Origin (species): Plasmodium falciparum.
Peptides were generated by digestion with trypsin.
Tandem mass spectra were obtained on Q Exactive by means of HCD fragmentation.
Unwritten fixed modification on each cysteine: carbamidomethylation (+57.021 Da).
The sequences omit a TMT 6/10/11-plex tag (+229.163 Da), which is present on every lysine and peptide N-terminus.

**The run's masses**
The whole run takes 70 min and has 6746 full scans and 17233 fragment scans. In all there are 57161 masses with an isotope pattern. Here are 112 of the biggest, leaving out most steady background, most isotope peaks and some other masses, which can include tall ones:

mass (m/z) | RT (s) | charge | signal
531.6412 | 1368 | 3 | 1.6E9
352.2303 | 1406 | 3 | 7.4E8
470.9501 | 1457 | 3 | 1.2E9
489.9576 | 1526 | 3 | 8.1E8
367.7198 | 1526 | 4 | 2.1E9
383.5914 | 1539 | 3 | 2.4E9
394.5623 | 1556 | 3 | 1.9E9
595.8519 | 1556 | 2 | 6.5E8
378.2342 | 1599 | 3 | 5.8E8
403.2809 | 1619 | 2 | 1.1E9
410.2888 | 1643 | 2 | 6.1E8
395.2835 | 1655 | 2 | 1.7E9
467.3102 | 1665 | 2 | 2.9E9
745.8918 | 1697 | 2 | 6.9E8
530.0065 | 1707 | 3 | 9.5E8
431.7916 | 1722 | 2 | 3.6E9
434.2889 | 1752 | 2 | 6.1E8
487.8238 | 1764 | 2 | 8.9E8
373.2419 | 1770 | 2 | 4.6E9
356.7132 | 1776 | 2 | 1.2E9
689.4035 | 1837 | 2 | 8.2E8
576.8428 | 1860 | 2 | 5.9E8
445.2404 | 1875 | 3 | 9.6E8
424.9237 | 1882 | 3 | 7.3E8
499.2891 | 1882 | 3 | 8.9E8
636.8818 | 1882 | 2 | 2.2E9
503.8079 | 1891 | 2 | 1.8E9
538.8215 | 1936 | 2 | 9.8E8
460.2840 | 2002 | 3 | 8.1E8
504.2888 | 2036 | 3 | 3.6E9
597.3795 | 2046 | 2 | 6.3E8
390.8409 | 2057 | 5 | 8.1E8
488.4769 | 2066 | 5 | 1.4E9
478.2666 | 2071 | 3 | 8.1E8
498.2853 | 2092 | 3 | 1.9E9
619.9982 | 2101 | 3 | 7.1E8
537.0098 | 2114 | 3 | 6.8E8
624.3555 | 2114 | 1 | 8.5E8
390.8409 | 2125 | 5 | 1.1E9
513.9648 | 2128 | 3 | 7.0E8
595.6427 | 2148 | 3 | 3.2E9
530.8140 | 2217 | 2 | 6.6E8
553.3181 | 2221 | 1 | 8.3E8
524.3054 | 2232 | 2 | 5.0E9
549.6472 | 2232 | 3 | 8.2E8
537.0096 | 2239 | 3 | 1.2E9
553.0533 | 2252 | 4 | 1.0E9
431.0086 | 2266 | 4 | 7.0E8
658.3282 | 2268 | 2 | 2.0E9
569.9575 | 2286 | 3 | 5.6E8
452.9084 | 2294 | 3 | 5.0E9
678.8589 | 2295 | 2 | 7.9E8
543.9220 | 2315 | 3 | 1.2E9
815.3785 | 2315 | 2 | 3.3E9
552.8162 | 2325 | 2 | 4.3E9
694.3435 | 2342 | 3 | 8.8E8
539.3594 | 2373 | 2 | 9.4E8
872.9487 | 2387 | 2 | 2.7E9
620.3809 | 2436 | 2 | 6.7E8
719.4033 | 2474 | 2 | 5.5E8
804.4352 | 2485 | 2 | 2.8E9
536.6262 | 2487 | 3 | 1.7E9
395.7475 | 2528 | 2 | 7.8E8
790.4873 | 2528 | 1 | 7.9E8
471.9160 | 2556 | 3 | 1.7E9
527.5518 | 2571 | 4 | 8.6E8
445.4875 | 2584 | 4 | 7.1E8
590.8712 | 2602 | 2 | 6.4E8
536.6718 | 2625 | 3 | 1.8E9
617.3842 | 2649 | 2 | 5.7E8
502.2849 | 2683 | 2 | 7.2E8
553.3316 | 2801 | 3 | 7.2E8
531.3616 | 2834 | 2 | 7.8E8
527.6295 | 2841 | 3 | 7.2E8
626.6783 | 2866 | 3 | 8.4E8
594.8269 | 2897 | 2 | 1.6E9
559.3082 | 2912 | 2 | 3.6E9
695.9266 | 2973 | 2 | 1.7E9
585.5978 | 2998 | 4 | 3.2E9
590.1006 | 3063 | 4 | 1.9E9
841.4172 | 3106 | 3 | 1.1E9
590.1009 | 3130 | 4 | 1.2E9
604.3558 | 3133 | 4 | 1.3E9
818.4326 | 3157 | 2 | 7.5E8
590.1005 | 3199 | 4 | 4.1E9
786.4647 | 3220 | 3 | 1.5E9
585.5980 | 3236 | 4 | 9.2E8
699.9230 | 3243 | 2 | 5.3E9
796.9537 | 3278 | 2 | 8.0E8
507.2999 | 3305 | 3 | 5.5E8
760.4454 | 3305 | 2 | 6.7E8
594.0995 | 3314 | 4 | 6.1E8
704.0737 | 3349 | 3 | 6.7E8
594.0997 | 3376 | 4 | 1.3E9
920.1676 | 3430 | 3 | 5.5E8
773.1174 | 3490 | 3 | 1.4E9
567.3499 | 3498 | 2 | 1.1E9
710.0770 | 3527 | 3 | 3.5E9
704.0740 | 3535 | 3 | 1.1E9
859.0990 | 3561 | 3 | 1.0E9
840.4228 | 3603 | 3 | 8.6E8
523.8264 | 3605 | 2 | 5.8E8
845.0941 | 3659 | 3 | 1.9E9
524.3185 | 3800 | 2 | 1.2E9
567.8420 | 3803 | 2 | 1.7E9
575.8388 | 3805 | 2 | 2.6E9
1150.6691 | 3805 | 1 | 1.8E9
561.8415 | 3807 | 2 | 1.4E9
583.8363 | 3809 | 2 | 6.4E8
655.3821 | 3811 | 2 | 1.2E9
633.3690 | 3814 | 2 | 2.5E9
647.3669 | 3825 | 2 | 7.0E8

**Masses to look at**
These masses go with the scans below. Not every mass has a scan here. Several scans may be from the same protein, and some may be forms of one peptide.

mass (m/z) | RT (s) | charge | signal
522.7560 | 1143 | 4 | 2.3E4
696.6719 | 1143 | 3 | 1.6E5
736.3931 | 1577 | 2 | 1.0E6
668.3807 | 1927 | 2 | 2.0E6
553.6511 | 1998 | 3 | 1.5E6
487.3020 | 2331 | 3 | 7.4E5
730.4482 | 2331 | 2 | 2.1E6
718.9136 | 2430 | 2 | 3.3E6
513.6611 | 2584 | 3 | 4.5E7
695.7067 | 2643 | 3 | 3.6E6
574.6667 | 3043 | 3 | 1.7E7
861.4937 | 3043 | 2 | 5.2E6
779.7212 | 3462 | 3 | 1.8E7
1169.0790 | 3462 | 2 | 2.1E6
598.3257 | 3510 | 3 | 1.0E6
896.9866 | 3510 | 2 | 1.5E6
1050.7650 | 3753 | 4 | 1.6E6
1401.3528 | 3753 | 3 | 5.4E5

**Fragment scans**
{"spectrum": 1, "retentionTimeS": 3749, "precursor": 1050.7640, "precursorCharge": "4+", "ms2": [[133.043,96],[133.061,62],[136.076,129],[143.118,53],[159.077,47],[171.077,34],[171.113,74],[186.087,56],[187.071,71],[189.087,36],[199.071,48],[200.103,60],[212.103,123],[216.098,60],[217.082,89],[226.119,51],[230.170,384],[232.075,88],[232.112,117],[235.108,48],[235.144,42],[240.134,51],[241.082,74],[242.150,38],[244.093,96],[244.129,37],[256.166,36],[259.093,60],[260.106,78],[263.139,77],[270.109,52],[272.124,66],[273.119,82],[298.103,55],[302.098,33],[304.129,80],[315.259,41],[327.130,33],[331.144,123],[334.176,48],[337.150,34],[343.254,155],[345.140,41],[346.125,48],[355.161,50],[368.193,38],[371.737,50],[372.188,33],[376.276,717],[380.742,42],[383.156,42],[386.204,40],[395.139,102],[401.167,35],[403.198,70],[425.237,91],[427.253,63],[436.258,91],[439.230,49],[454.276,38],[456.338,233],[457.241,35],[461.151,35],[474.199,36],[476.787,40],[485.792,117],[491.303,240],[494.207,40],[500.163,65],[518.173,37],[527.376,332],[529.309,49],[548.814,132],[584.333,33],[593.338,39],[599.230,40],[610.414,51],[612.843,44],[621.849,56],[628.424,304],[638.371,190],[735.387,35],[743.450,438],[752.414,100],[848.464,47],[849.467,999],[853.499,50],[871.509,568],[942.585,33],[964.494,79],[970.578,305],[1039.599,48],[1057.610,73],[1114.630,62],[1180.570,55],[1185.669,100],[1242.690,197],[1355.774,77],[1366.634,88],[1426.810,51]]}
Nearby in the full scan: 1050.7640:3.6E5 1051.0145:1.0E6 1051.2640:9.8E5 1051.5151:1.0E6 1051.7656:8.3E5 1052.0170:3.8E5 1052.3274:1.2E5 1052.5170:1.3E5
Ions assigned:
mz,ion
133.043,imm. C(cam)
136.076,imm. Y
143.118,int. GL-CO
159.077,int. AS
171.113,int. GL
186.087,int. QG
187.071,int. GE
189.087,int. TN(+0.98)-CO
199.071,int. TN(+0.98)-H2O
200.103,int. AQ
212.103,int. PN
216.098,int. SGA
217.082,int. TN(+0.98)
226.119,int. VSG-H2O
230.170,whole tag
232.075,int. AC
232.112,int. CV-CO
235.108,int. YA
235.144,int. VY-CO
241.082,int. EE-H2O
242.150,int. AGL
244.093,int. N(+0.98)Q
244.129,int. VSG
256.166,int. GVV
259.093,int. EE
260.106,int. CV
263.139,int. VY
272.124,int. DGV
273.119,int. SGAG
302.098,int. EDG
315.259,a_1
327.130,int. DPN
331.144,int. ACV
334.176,int. VYA
343.254,b_1
345.140,int. TN(+0.98)Q
346.125,int. SEE
372.188,int. QVSG
376.276,y_1
395.139,int. YAC
401.167,int. EDGV
425.237,y_5^2
456.338,b_2
461.151,int. SEED
474.199,int. DPNF
491.303,y_2
494.207,int. VYAC
527.376,b_3
610.414,b_4-H2O
628.424,b_4
638.371,y_3
735.387,y_4-NH3
743.450,b_5
752.414,y_4
849.467,y_5
853.499,b_6-H2O
871.509,b_6
942.585,a_7
964.494,y_6
970.578,b_7
1039.599,b_8-H2O
1057.610,b_8
1114.630,b_9
1180.570,y_8
1185.669,b_10
1242.690,b_11
1355.774,b_12
1366.634,y_10
1426.810,b_13
Top hit: LLATN(+0.98)QVSGAGLASEEDGVVYACVAQGEESDPNFDK
Confidence: 95%

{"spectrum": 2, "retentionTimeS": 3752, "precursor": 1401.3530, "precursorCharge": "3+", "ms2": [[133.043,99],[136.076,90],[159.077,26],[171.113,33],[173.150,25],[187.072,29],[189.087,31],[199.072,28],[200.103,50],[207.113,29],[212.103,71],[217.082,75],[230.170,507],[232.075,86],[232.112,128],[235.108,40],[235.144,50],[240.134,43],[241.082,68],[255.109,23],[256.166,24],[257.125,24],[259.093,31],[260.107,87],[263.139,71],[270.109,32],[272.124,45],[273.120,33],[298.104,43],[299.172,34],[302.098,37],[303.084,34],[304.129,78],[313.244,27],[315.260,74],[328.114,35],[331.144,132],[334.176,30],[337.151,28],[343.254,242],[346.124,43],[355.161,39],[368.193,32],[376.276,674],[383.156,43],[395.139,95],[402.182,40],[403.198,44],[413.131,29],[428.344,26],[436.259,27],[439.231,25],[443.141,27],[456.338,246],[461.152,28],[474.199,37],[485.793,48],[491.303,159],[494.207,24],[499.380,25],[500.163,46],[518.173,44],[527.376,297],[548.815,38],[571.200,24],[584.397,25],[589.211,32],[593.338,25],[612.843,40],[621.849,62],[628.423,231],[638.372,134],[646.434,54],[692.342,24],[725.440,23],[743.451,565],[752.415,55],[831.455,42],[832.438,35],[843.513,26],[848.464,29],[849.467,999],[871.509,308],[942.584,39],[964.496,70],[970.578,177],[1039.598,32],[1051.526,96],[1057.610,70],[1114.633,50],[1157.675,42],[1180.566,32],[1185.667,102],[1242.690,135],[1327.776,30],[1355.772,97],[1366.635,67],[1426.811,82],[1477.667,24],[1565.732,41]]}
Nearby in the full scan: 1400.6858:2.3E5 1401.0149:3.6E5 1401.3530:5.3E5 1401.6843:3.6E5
Ions assigned:
mz,ion
133.043,imm. C(cam)
136.076,imm. Y
159.077,int. AS
171.113,int. GL
187.072,int. GE
189.087,int. TN(+0.98)-CO
199.072,int. TN(+0.98)-H2O
200.103,int. AQ
207.113,int. YA-CO
212.103,int. PN
217.082,int. TN(+0.98)
230.170,whole tag
232.075,int. AC
232.112,int. CV-CO
235.108,int. YA
235.144,int. VY-CO
241.082,int. EE-H2O
256.166,int. GVV
257.125,int. AQG
259.093,int. EE
260.107,int. CV
263.139,int. VY
272.124,int. DGV
273.120,int. SGAG
299.172,int. VAQ
302.098,int. EDG
315.260,a_1
328.114,int. SEE-H2O
331.144,int. ACV
334.176,int. VYA
343.254,b_1
346.124,int. SEE
368.193,y_4-NH3^2
376.276,y_1
395.139,int. YAC
402.182,int. ACVA
428.344,a_2
456.338,b_2
461.152,int. SEED
474.199,int. DPNF
491.303,y_2
494.207,int. VYAC
499.380,a_3
527.376,b_3
628.423,b_4
638.372,y_3
725.440,b_5-H2O
743.451,b_5
752.415,y_4
831.455,y_5-H2O
832.438,y_5-NH3
843.513,a_6
849.467,y_5
871.509,b_6
942.584,a_7
964.496,y_6
970.578,b_7
1039.598,b_8-H2O
1051.526,y_7
1057.610,b_8
1114.633,b_9
1157.675,a_10
1180.566,y_8
1185.667,b_10
1242.690,b_11
1327.776,a_12
1355.772,b_12
1366.635,y_10
1426.811,b_13
1477.667,y_11-NH3
1565.732,y_12
Top hit: LLATN(+0.98)QVSGAGLASEEDGVVYACVAQGEESDPNFDK as its M+2 isotope
Confidence: 90%

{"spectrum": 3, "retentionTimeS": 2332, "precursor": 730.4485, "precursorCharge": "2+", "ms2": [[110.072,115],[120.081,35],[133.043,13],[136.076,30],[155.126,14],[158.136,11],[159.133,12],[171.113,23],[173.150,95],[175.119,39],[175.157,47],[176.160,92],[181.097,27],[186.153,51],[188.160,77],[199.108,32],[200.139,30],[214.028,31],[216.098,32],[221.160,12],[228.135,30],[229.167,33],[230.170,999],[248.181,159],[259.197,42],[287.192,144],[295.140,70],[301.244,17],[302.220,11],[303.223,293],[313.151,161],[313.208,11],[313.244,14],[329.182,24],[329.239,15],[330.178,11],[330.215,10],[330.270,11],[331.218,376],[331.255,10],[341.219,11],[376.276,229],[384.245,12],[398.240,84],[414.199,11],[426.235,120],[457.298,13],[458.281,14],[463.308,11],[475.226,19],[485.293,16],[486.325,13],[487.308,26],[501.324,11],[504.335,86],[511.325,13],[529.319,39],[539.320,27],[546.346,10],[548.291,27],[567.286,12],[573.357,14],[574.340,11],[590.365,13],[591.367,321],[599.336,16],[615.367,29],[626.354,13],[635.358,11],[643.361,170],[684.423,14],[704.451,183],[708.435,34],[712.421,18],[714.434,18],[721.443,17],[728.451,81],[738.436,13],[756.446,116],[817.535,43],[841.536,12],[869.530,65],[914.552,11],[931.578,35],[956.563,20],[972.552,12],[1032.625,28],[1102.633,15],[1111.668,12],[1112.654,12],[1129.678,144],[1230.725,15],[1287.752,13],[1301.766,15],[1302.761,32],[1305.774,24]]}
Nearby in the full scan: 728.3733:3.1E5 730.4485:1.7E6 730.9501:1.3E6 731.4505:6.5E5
Ions assigned:
mz,ion
171.113,int. PT-CO
181.097,int. PT-H2O
199.108,int. PT
200.139,int. NI-CO
216.098,int. TN
228.135,int. NI
230.170,whole tag
295.140,int. PTN-H2O
303.223,a_1
313.151,int. PTN
329.182,int. TNI
331.218,b_1
341.219,int. NII
376.276,y_1
426.235,int. PTNI
486.325,y_2-H2O
487.308,y_2-NH3
501.324,a_3
504.335,y_2
529.319,b_3
539.320,int. PTNII
573.357,y_3-H2O
574.340,y_3-NH3
591.367,y_3
615.367,a_4
626.354,int. PTNIIS
643.361,b_4
704.451,y_4
721.443,parent-H2O^2
728.451,a_5
738.436,b_5-H2O
756.446,b_5
817.535,y_5
841.536,a_6
869.530,b_6
914.552,y_6-NH3
931.578,y_6
956.563,b_7
1032.625,y_7
1111.668,y_8-H2O
1112.654,y_8-NH3
1129.678,y_8
Top hit: TPTNIISQK
Confidence: 99%

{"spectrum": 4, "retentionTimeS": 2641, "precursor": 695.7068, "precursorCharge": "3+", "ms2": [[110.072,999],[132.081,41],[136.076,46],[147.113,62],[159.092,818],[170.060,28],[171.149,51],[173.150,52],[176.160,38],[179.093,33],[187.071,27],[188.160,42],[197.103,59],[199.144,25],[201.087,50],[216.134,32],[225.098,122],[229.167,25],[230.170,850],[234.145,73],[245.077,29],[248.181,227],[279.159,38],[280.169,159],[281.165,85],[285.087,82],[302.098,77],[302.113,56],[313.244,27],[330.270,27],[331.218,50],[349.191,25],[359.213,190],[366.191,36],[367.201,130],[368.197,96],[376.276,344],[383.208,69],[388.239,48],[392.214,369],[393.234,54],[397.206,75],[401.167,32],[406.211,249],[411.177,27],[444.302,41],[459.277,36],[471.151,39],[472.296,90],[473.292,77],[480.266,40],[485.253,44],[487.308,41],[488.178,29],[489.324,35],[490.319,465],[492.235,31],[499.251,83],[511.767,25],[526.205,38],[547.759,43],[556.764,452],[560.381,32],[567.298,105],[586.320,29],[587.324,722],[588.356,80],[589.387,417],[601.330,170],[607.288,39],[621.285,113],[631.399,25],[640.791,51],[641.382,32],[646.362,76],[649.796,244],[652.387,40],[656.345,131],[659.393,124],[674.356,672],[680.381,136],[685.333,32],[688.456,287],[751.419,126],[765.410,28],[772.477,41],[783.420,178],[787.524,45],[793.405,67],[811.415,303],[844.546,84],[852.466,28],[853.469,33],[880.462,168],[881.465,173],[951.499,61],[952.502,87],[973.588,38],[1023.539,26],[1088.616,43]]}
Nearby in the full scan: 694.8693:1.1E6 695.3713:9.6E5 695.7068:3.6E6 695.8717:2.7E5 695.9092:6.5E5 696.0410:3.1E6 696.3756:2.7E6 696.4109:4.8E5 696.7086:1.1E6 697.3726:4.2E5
Ions assigned:
mz,ion
110.072,imm. H
159.092,imm. W
171.149,int. VV-CO
187.071,int. EG
197.103,int. SH-CO
199.144,int. VV
225.098,int. SH
230.170,whole tag
245.077,int. DE
302.098,int. DEG
302.113,int. WD
331.218,a_1
359.213,b_1
376.276,y_1
397.206,b_5-H2O^2
401.167,int. DEGV
406.211,b_5^2
411.177,int. SHW
444.302,a_2
472.296,b_2
473.292,y_2-NH3
488.178,int. WDEG
490.319,y_2
499.251,b_6^2
526.205,int. DSHW
547.759,b_7-H2O^2
556.764,b_7^2
587.324,b_3
589.387,y_3
621.285,b_8^2
640.791,b_9-H2O^2
646.362,a_4
649.796,b_9^2
656.345,b_4-H2O
674.356,b_4
688.456,y_4
783.420,a_5
787.524,y_5
793.405,b_5-H2O
811.415,b_5
844.546,y_6
973.588,y_7
1088.616,y_8
Top hit: EIDSHWDEGVVVNK
Confidence: 99%

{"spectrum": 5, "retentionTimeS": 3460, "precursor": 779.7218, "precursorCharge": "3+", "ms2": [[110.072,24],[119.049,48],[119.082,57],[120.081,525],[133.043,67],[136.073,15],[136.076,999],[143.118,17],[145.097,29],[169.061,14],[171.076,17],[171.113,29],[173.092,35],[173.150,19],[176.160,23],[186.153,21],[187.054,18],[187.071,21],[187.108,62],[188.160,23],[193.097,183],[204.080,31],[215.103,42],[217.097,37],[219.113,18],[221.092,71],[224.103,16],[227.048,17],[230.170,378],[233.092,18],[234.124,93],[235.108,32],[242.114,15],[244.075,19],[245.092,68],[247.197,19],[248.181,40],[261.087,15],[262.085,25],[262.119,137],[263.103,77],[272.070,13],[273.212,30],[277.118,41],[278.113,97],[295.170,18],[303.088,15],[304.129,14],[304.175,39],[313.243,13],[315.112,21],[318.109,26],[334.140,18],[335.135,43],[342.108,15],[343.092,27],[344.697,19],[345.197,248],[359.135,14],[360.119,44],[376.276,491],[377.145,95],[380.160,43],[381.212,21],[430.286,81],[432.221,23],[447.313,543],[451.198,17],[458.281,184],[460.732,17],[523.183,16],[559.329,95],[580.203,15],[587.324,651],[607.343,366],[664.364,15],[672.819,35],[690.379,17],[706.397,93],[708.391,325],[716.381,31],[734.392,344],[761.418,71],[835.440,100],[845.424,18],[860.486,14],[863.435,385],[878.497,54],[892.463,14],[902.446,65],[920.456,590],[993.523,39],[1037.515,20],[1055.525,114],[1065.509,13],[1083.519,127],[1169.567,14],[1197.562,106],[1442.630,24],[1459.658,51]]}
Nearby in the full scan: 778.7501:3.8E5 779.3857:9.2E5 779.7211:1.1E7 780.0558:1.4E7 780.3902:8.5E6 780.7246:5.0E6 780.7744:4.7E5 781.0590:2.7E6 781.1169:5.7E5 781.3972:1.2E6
Ions assigned:
mz,ion
120.081,imm. F
133.043,imm. C(cam)
136.076,imm. Y
143.118,int. VA-CO
145.097,int. AT-CO
169.061,int. EG-H2O
171.113,int. VA
173.092,int. AT
187.071,int. EG
187.108,int. DV-CO
193.097,int. GY-CO
215.103,int. DV
221.092,int. GY
230.170,whole tag
234.124,int. NF-CO
235.108,int. FD-CO
244.075,int. TC-H2O
262.085,int. TC
262.119,int. NF
263.103,int. FD
277.118,int. EF
278.113,int. YN
304.175,y_3^2
334.140,int. FEG
335.135,int. GYN
345.197,b_1
376.276,y_1
377.145,int. NFD
381.212,y_5-H2O^2
430.286,a_2
447.313,y_2
458.281,b_2
559.329,a_3
587.324,b_3
607.343,y_3
690.379,y_4-H2O
706.397,a_4
708.391,y_4
716.381,b_4-H2O
734.392,b_4
761.418,y_5-H2O
835.440,a_5
845.424,b_5-H2O
860.486,y_6-H2O
863.435,b_5
878.497,y_6
892.463,a_6
902.446,b_6-H2O
920.456,b_6
993.523,y_7
1055.525,a_7
1065.509,b_7-H2O
1083.519,b_7
1169.567,a_8
1197.562,b_8
1442.630,b_10-NH3
1459.658,b_10
Top hit: DLEFEGYNFDVATCAK
Confidence: 99%

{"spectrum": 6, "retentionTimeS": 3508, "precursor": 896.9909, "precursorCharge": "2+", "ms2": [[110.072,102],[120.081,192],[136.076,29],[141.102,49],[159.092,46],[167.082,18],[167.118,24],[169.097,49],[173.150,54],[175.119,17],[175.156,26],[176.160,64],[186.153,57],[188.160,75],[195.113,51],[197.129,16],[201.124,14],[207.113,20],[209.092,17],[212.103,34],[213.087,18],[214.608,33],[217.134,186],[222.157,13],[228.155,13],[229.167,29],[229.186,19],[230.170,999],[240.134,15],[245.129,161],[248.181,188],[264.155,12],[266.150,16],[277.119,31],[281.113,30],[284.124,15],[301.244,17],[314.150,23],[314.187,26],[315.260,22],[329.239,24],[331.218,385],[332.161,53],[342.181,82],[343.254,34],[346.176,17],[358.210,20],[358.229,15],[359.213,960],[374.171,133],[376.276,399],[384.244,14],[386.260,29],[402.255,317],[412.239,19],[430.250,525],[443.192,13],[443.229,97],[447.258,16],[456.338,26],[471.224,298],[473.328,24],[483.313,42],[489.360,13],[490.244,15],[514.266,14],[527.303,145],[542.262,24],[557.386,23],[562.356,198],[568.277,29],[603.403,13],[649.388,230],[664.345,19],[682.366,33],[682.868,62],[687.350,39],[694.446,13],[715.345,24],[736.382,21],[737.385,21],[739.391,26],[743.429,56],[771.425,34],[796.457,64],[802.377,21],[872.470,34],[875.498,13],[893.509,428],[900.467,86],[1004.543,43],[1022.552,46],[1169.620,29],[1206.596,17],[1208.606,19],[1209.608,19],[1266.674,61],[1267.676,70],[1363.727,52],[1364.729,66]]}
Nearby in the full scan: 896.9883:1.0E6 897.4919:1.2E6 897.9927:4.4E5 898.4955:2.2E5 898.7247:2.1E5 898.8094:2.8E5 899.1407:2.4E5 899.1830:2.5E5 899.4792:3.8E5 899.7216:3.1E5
Ions assigned:
mz,ion
120.081,imm. F
141.102,int. AP-CO
159.092,imm. W
167.118,int. PP-CO
169.097,int. AP
195.113,int. PP
217.134,int. PF-CO
230.170,whole tag
245.129,int. PF
266.150,int. APP
277.119,int. FE
314.150,int. PFS-H2O
331.218,a_1
332.161,int. PFS
342.181,int. PPF
359.213,b_1
374.171,int. PFE
376.276,y_1
402.255,a_2
412.239,b_2-H2O
430.250,b_2
447.258,y_5^2
471.224,int. PPFE
527.303,b_3
562.356,y_2
568.277,int. PPFEP
649.388,y_3
682.366,y_9^2
715.345,int. PPFEPF
743.429,a_5
771.425,b_5
796.457,y_4
872.470,a_6
875.498,y_5-H2O
893.509,y_5
900.467,b_6
1004.543,y_6-H2O
1022.552,y_6
1169.620,y_7
1266.674,y_8
1267.676,y_8 iso1
1363.727,y_9
1364.729,y_9 iso1
Top hit: EAPPFEPFSWK
Confidence: 99%

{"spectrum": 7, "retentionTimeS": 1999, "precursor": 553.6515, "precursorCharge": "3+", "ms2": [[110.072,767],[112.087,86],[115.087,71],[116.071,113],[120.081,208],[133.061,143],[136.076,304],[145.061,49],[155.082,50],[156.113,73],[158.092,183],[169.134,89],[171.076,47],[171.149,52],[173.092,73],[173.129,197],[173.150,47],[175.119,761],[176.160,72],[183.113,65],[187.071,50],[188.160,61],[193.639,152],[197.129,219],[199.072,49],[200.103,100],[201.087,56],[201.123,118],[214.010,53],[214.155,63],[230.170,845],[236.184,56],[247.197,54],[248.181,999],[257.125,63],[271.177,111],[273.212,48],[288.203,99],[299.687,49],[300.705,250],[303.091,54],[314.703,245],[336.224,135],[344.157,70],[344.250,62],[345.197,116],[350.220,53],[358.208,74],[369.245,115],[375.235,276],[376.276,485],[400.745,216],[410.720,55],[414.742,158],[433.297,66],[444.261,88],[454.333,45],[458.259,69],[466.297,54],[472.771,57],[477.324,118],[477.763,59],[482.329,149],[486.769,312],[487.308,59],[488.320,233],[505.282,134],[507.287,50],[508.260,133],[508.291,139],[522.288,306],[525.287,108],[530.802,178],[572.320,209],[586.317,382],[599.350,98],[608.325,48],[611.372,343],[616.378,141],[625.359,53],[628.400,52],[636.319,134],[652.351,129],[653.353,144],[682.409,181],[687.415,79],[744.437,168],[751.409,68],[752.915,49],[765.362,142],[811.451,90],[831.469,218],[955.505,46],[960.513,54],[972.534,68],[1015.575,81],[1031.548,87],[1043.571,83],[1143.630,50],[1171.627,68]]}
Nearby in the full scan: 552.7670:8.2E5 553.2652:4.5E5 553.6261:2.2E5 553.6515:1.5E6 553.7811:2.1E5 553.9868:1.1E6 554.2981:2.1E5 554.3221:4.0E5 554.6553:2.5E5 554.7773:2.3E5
Ions assigned:
mz,ion
112.087,imm. R-NH3
158.092,y_1-NH3
175.119,y_1
193.639,b_1^2
230.170,whole tag
257.125,int. GAQ
271.177,y_2-NH3
288.203,y_2
299.687,y_5-H2O^2
314.703,b_3^2
344.157,int. SGAQ
350.220,b_4^2
358.208,y_3-NH3
375.235,y_3
414.742,b_5^2
458.259,b_6^2
477.763,b_7-H2O^2
482.329,b_2-NH3
486.769,b_7^2
488.320,y_4
522.288,b_8^2
586.317,b_9^2
599.350,y_5-NH3
611.372,b_3-NH3
616.378,y_5
628.400,b_3
682.409,b_4-NH3
687.415,y_6
744.437,y_7
811.451,b_5-NH3
831.469,y_8
955.505,b_7-NH3
960.513,y_9
972.534,b_7
1015.575,a_8
1031.548,y_10
1043.571,b_8
1143.630,a_9
1171.627,b_9
Top hit: RLEAESGAQISIR
Confidence: 99%

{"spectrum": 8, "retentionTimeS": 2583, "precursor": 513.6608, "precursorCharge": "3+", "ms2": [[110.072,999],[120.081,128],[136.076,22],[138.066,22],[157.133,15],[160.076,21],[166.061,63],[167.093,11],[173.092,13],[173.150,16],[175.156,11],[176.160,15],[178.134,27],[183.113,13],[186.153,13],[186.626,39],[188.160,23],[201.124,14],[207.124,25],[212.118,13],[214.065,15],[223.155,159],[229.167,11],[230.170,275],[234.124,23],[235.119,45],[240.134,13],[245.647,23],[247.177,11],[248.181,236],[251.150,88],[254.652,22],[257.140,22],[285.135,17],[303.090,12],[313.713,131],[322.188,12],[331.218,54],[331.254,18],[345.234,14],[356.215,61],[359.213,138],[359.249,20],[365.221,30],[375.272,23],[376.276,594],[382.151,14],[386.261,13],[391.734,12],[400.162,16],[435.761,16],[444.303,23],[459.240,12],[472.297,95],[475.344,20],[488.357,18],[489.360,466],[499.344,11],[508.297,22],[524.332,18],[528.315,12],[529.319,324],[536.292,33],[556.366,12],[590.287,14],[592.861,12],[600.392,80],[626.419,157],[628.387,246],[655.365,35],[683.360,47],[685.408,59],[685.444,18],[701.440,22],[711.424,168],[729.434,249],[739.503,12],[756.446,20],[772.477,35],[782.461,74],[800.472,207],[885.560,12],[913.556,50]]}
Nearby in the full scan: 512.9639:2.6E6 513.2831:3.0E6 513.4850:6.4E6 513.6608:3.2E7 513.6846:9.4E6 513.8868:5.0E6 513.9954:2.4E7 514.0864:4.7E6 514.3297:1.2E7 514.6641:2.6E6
Ions assigned:
mz,ion
110.072,imm. H
173.092,int. TA
183.113,int. VT-H2O
201.124,int. VT
223.155,int. IH-CO
230.170,whole tag
251.150,int. IH
313.713,y_3^2
322.188,int. AIH
331.218,a_1
359.213,b_1
359.249,y_1-NH3
376.276,y_1
444.303,a_2
472.297,b_2
489.360,y_2
529.319,b_3
600.392,a_4
626.419,y_3
628.387,b_4
701.440,a_5
711.424,b_5-H2O
729.434,b_5
739.503,y_4
772.477,a_6
782.461,b_6-H2O
800.472,b_6
885.560,a_7
913.556,b_7
Top hit: ELGVTAIHIK
Confidence: 99%

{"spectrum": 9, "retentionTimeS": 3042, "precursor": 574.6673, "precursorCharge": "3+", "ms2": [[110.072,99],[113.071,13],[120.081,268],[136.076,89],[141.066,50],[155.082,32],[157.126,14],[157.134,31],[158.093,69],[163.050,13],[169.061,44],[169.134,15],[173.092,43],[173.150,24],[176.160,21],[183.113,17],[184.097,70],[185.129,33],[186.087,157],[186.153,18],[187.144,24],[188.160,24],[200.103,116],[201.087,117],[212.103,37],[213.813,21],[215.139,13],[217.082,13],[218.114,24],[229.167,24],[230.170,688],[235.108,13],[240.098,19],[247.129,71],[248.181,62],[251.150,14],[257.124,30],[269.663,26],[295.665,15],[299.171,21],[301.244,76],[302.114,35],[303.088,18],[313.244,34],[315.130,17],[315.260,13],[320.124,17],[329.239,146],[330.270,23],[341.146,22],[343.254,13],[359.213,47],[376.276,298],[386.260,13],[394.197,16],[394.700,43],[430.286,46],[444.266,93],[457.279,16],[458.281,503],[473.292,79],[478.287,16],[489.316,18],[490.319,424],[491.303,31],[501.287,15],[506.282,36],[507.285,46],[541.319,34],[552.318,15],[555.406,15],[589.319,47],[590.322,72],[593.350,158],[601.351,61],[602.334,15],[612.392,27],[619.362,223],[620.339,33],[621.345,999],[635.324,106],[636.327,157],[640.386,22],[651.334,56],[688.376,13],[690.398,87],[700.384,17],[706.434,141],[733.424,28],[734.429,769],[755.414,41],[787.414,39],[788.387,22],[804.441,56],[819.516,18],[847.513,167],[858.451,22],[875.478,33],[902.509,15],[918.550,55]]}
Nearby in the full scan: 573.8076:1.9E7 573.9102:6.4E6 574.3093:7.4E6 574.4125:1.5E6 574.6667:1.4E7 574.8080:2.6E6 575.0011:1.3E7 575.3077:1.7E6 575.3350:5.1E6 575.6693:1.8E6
Ions assigned:
mz,ion
136.076,imm. Y
157.134,int. IA-CO
158.093,int. AN-CO
173.092,int. AE-CO
185.129,int. IA
186.087,int. AN
201.087,int. AE
230.170,whole tag
257.124,int. ANA
299.171,int. IAN
301.244,a_1
315.130,int. NAE
329.239,b_1
376.276,y_1
430.286,a_2
458.281,b_2
473.292,y_2-NH3
490.319,y_2
593.350,a_3
601.351,y_3-H2O
602.334,y_3-NH3
619.362,y_3
621.345,b_3
688.376,y_10-H2O^2
690.398,y_4
706.434,a_4
734.429,b_4
787.414,y_5-NH3
804.441,y_5
819.516,a_5
847.513,b_5
858.451,y_6-NH3
875.478,y_6
918.550,b_6
Top hit: VEYIIANAENK
Confidence: 99%

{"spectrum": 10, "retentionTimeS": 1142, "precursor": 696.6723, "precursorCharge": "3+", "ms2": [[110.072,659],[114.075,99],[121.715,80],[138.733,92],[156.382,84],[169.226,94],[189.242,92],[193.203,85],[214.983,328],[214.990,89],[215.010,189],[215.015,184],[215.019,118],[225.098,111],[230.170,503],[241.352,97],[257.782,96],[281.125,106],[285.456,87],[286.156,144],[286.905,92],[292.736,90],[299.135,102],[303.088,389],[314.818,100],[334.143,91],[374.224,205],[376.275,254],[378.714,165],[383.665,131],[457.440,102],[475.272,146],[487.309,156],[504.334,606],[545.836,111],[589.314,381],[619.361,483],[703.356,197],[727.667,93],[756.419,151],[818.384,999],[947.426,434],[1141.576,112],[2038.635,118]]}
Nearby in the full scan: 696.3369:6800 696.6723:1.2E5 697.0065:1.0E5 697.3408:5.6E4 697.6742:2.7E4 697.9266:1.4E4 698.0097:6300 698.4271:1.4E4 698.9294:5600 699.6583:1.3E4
Ions assigned:
mz,ion
110.072,imm. H
225.098,int. SH
230.170,whole tag
281.125,int. PSN-H2O
299.135,int. PSN
374.224,b_2
376.275,y_1
378.714,y_4^2
475.272,b_3
487.309,y_2-NH3
504.334,y_2
589.314,b_4
619.361,y_3
703.356,b_5
756.419,y_4
818.384,b_6
947.426,b_7
1141.576,y_8
Top hit: GSTNNDEPSNSHDQK
Confidence: 99%

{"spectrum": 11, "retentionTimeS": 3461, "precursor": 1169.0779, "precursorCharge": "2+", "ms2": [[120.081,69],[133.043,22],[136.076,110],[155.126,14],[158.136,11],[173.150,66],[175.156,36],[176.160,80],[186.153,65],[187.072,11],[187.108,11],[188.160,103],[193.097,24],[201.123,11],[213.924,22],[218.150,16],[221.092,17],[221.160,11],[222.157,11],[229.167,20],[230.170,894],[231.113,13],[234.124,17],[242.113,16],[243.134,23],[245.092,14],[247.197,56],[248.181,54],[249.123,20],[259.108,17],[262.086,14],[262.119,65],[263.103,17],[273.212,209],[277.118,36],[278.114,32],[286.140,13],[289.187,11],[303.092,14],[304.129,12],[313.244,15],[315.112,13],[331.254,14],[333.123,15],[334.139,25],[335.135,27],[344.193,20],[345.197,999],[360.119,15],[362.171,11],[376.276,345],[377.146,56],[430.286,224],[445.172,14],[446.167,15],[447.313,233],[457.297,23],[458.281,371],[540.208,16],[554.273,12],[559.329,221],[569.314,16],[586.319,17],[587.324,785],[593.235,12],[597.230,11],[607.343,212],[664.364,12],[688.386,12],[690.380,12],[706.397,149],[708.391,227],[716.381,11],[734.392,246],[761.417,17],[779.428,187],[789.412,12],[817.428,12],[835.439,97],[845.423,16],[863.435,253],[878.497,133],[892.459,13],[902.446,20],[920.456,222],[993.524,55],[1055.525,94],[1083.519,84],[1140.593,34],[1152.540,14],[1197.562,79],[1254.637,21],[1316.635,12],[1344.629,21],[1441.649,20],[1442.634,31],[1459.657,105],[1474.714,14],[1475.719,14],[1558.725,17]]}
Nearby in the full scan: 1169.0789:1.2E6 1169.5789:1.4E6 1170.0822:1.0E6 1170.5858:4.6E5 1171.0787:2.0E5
The same neutral mass as scan 5, in a different charge state and at about the same time. Recurring here: scan 5's b_8, b_10, y_1, y_2, y_3, y_4, y_6 and y_7.
Ions assigned:
mz,ion
120.081,imm. F
133.043,imm. C(cam)
136.076,imm. Y
187.072,int. EG
193.097,int. GY-CO
221.092,int. GY
230.170,whole tag
234.124,int. NF-CO
243.134,int. LE
249.123,int. EF-CO
259.108,int. EF-H2O
262.086,int. TC
262.119,int. NF
263.103,int. FD
277.118,int. EF
278.114,int. YN
286.140,int. DVA
315.112,int. ATC-H2O
333.123,int. ATC
334.139,int. FEG
335.135,int. GYN
345.197,b_1
362.171,int. FDV
376.276,y_1
377.146,int. NFD
430.286,a_2
447.313,y_2
458.281,b_2
540.208,int. YNFD
559.329,a_3
569.314,b_3-H2O
587.324,b_3
607.343,y_3
690.380,y_4-H2O
706.397,a_4
708.391,y_4
716.381,b_4-H2O
734.392,b_4
761.417,y_5-H2O
779.428,y_5
835.439,a_5
845.423,b_5-H2O
863.435,b_5
878.497,y_6
892.459,a_6
902.446,b_6-H2O
920.456,b_6
993.524,y_7
1055.525,a_7
1083.519,b_7
1140.593,y_8
1197.562,b_8
1254.637,y_9
1316.635,a_9
1344.629,b_9
1441.649,b_10-H2O
1442.634,b_10-NH3
1459.657,b_10
1474.714,y_11
1475.719,y_11 iso1
1558.725,b_11
Top hit: DLEFEGYNFDVATCAK
Confidence: 99%

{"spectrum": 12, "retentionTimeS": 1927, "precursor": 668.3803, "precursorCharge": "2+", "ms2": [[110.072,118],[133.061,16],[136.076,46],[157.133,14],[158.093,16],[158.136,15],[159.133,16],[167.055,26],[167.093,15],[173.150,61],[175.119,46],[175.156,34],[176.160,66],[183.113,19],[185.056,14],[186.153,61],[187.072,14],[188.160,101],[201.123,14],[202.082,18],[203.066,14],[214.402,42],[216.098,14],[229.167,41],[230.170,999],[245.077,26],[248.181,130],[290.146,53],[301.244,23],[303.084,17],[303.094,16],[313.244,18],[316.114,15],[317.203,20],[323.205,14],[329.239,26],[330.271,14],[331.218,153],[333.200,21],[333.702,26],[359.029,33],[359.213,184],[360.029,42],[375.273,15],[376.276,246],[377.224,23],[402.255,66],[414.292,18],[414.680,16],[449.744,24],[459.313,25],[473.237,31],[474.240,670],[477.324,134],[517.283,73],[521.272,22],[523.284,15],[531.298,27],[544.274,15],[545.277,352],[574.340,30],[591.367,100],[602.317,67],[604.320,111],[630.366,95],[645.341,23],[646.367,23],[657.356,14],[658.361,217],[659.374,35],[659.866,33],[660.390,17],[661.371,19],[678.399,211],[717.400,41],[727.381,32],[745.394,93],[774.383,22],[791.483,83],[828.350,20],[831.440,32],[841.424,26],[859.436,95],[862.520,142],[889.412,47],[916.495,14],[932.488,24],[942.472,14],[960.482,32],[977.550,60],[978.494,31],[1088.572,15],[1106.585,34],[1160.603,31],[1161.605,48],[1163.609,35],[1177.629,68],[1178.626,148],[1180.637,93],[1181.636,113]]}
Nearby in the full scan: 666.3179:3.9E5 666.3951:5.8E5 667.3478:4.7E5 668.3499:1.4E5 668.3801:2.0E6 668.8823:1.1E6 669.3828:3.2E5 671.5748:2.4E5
Ions assigned:
mz,ion
183.113,int. LS-H2O
187.072,int. DA
201.123,int. LS
202.082,int. SN
216.098,int. NT
230.170,whole tag
331.218,a_1
359.213,b_1
376.276,y_1
459.313,y_2-H2O
474.240,b_2
477.324,y_2
517.283,a_3
545.277,b_3
574.340,y_3-NH3
591.367,y_3
630.366,a_4
658.361,b_4
659.374,parent-H2O^2
659.866,parent-NH3^2
660.390,y_4-H2O
661.371,y_4-NH3
678.399,y_4
717.400,a_5
727.381,b_5-H2O
745.394,b_5
791.483,y_5
831.440,a_6
841.424,b_6-H2O
859.436,b_6
862.520,y_6
932.488,a_7
942.472,b_7-H2O
960.482,b_7
977.550,y_7
Top hit: EDALSNTK
Confidence: 99%

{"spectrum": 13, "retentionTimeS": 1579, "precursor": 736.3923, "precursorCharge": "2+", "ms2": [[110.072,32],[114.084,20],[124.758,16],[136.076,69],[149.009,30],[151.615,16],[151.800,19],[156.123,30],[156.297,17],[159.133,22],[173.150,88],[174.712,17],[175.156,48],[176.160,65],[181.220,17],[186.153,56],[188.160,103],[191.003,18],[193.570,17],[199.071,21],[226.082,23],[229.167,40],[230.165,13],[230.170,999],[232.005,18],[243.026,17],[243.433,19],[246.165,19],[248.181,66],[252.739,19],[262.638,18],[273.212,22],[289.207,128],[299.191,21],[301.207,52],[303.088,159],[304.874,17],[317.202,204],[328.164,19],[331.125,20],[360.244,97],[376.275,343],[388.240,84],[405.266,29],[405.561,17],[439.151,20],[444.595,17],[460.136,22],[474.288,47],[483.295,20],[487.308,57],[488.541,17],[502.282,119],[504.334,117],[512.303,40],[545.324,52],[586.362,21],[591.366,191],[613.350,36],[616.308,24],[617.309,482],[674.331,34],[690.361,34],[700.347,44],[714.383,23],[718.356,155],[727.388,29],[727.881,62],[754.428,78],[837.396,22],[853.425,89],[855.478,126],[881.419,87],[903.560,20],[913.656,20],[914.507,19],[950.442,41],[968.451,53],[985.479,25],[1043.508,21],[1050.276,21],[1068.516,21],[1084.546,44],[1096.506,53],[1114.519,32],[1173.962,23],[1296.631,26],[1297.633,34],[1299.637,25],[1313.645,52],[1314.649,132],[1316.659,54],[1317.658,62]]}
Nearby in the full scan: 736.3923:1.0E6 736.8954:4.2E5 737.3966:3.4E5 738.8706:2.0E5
Ions assigned:
mz,ion
136.076,imm. Y
230.170,whole tag
289.207,a_1
317.202,b_1
331.125,int. NDT
360.244,a_2
376.275,y_1
388.240,b_2
474.288,a_3
487.308,y_2-NH3
502.282,b_3
504.334,y_2
591.366,y_3
617.309,b_4
690.361,a_5
700.347,b_5-H2O
718.356,b_5
727.388,parent-H2O^2
727.881,parent-NH3^2
754.428,y_4
853.425,a_6
855.478,y_5
881.419,b_6
950.442,b_7-H2O
968.451,b_7
1068.516,a_8
1084.546,y_7
1096.506,b_8
Top hit: SANDTYSQK
Confidence: 99%

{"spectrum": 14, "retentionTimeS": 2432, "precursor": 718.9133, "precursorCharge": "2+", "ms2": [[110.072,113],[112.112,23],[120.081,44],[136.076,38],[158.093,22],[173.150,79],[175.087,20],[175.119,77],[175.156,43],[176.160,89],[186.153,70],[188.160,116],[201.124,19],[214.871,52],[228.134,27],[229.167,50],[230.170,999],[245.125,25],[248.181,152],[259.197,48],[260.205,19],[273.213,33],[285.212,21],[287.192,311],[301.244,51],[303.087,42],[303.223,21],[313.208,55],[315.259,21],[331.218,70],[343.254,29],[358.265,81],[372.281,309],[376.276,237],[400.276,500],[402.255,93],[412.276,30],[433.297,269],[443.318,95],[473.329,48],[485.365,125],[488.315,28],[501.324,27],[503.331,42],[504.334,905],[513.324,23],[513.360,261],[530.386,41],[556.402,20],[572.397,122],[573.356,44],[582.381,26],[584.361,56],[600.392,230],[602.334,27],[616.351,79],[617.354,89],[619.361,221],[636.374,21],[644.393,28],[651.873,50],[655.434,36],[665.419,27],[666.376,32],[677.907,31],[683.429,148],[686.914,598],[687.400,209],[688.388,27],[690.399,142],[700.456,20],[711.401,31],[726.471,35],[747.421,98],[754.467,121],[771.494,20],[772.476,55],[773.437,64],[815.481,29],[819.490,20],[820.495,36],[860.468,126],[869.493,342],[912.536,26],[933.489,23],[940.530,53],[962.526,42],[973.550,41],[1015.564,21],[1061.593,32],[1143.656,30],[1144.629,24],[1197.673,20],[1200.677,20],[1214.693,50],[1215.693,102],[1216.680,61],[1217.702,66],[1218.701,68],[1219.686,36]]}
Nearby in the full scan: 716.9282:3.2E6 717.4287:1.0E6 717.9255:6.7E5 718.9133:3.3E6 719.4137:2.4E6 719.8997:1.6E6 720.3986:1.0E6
Ions assigned:
mz,ion
230.170,whole tag
259.197,a_1
287.192,b_1
358.265,y_1-H2O
372.281,a_2
376.276,y_1
400.276,b_2
433.297,y_2
485.365,a_3
504.334,y_3
513.360,b_3
572.397,a_4
582.381,b_4-H2O
600.392,b_4
602.334,y_4-NH3
619.361,y_4
683.429,b_5-CH4SO
686.914,parent-CH4SO^2
690.399,y_5
747.421,b_5
754.467,b_6-CH4SO
773.437,y_6-CH4SO
860.468,y_7-CH4SO
869.493,b_7-CH4SO
933.489,b_7
940.530,b_8-CH4SO
973.550,y_8-CH4SO
Top hit: GLLSM(+15.99)AN(+0.98)AGK
Confidence: 99%

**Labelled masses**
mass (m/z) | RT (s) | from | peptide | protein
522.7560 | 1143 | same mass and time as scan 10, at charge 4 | GSTNNDEPSNSHDQK | Mini-chromosome maintenance complex-binding protein, putative (Q8ILX3)
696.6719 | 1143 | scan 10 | GSTNNDEPSNSHDQK | Mini-chromosome maintenance complex-binding protein, putative (Q8ILX3)
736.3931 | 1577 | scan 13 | SANDTYSQK | Regulator of chromosome condensation-PP1-interacting protein (Q8I2V4)
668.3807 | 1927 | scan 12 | EDALSNTK | Regulator of chromosome condensation-PP1-interacting protein (Q8I2V4)
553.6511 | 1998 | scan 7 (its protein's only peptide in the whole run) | RLEAESGAQISIR | Branchpoint-bridging protein (C6KT72) (rests on one peptide)
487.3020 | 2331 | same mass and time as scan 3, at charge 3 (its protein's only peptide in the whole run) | TPTNIISQK | Protein phosphatase PPM11, putative (Q8I5V9) (rests on one peptide)
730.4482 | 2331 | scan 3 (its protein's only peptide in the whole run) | TPTNIISQK | Protein phosphatase PPM11, putative (Q8I5V9) (rests on one peptide)
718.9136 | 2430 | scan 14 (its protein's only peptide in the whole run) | GLLSM(+15.99)AN(+0.98)AGK | CyP gene (rests on one peptide)
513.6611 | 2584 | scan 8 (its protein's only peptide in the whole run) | ELGVTAIHIK | 40S ribosomal protein S11 (A0A5K1K925) (rests on one peptide)
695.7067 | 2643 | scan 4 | EIDSHWDEGVVVNK | Mini-chromosome maintenance complex-binding protein, putative (Q8ILX3)
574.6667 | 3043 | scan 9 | VEYIIANAENK | 26S proteasome regulatory subunit RPN2, putative (Q8IKH3)
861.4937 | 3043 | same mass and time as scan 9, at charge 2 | VEYIIANAENK | 26S proteasome regulatory subunit RPN2, putative (Q8IKH3)
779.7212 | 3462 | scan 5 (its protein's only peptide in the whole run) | DLEFEGYNFDVATCAK | Pfn (rests on one peptide)
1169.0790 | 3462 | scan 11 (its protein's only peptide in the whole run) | DLEFEGYNFDVATCAK | Pfn (rests on one peptide)
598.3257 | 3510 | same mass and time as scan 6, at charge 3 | EAPPFEPFSWK | 26S proteasome regulatory subunit RPN2, putative (Q8IKH3)
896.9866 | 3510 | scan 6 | EAPPFEPFSWK | 26S proteasome regulatory subunit RPN2, putative (Q8IKH3)
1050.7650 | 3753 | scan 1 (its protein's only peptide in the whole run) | LLATN(+0.98)QVSGAGLASEEDGVVYACVAQGEESDPNFDK | Pfn (rests on one peptide)
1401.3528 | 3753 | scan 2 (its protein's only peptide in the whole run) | LLATN(+0.98)QVSGAGLASEEDGVVYACVAQGEESDPNFDK as its M+2 isotope | Pfn (rests on one peptide)

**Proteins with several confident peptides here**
- Scans 1, 2, 5 and 11: 2 peptides of Profilin (Pfn, Q8I2J4). These scans cover residues 15-50 and 109-124 of its 171 residues.
- Scans 4 and 10: 2 peptides of Mini-chromosome maintenance complex-binding protein, putative (PF3D7_1412100, Q8ILX3). These scans cover residues 22-35 and 823-837 of its 956 residues.
- Scans 6 and 9: 2 peptides of 26S proteasome regulatory subunit RPN2, putative (PF3D7_1466300, Q8IKH3). These scans cover residues 218-228 and 1159-1169 of its 1172 residues.
- Scans 12 and 13: 2 peptides of Regulator of chromosome condensation-PP1-interacting protein (PF3D7_0919900, Q8I2V4). These scans cover residues 27-34 and 645-653 of its 3381 residues.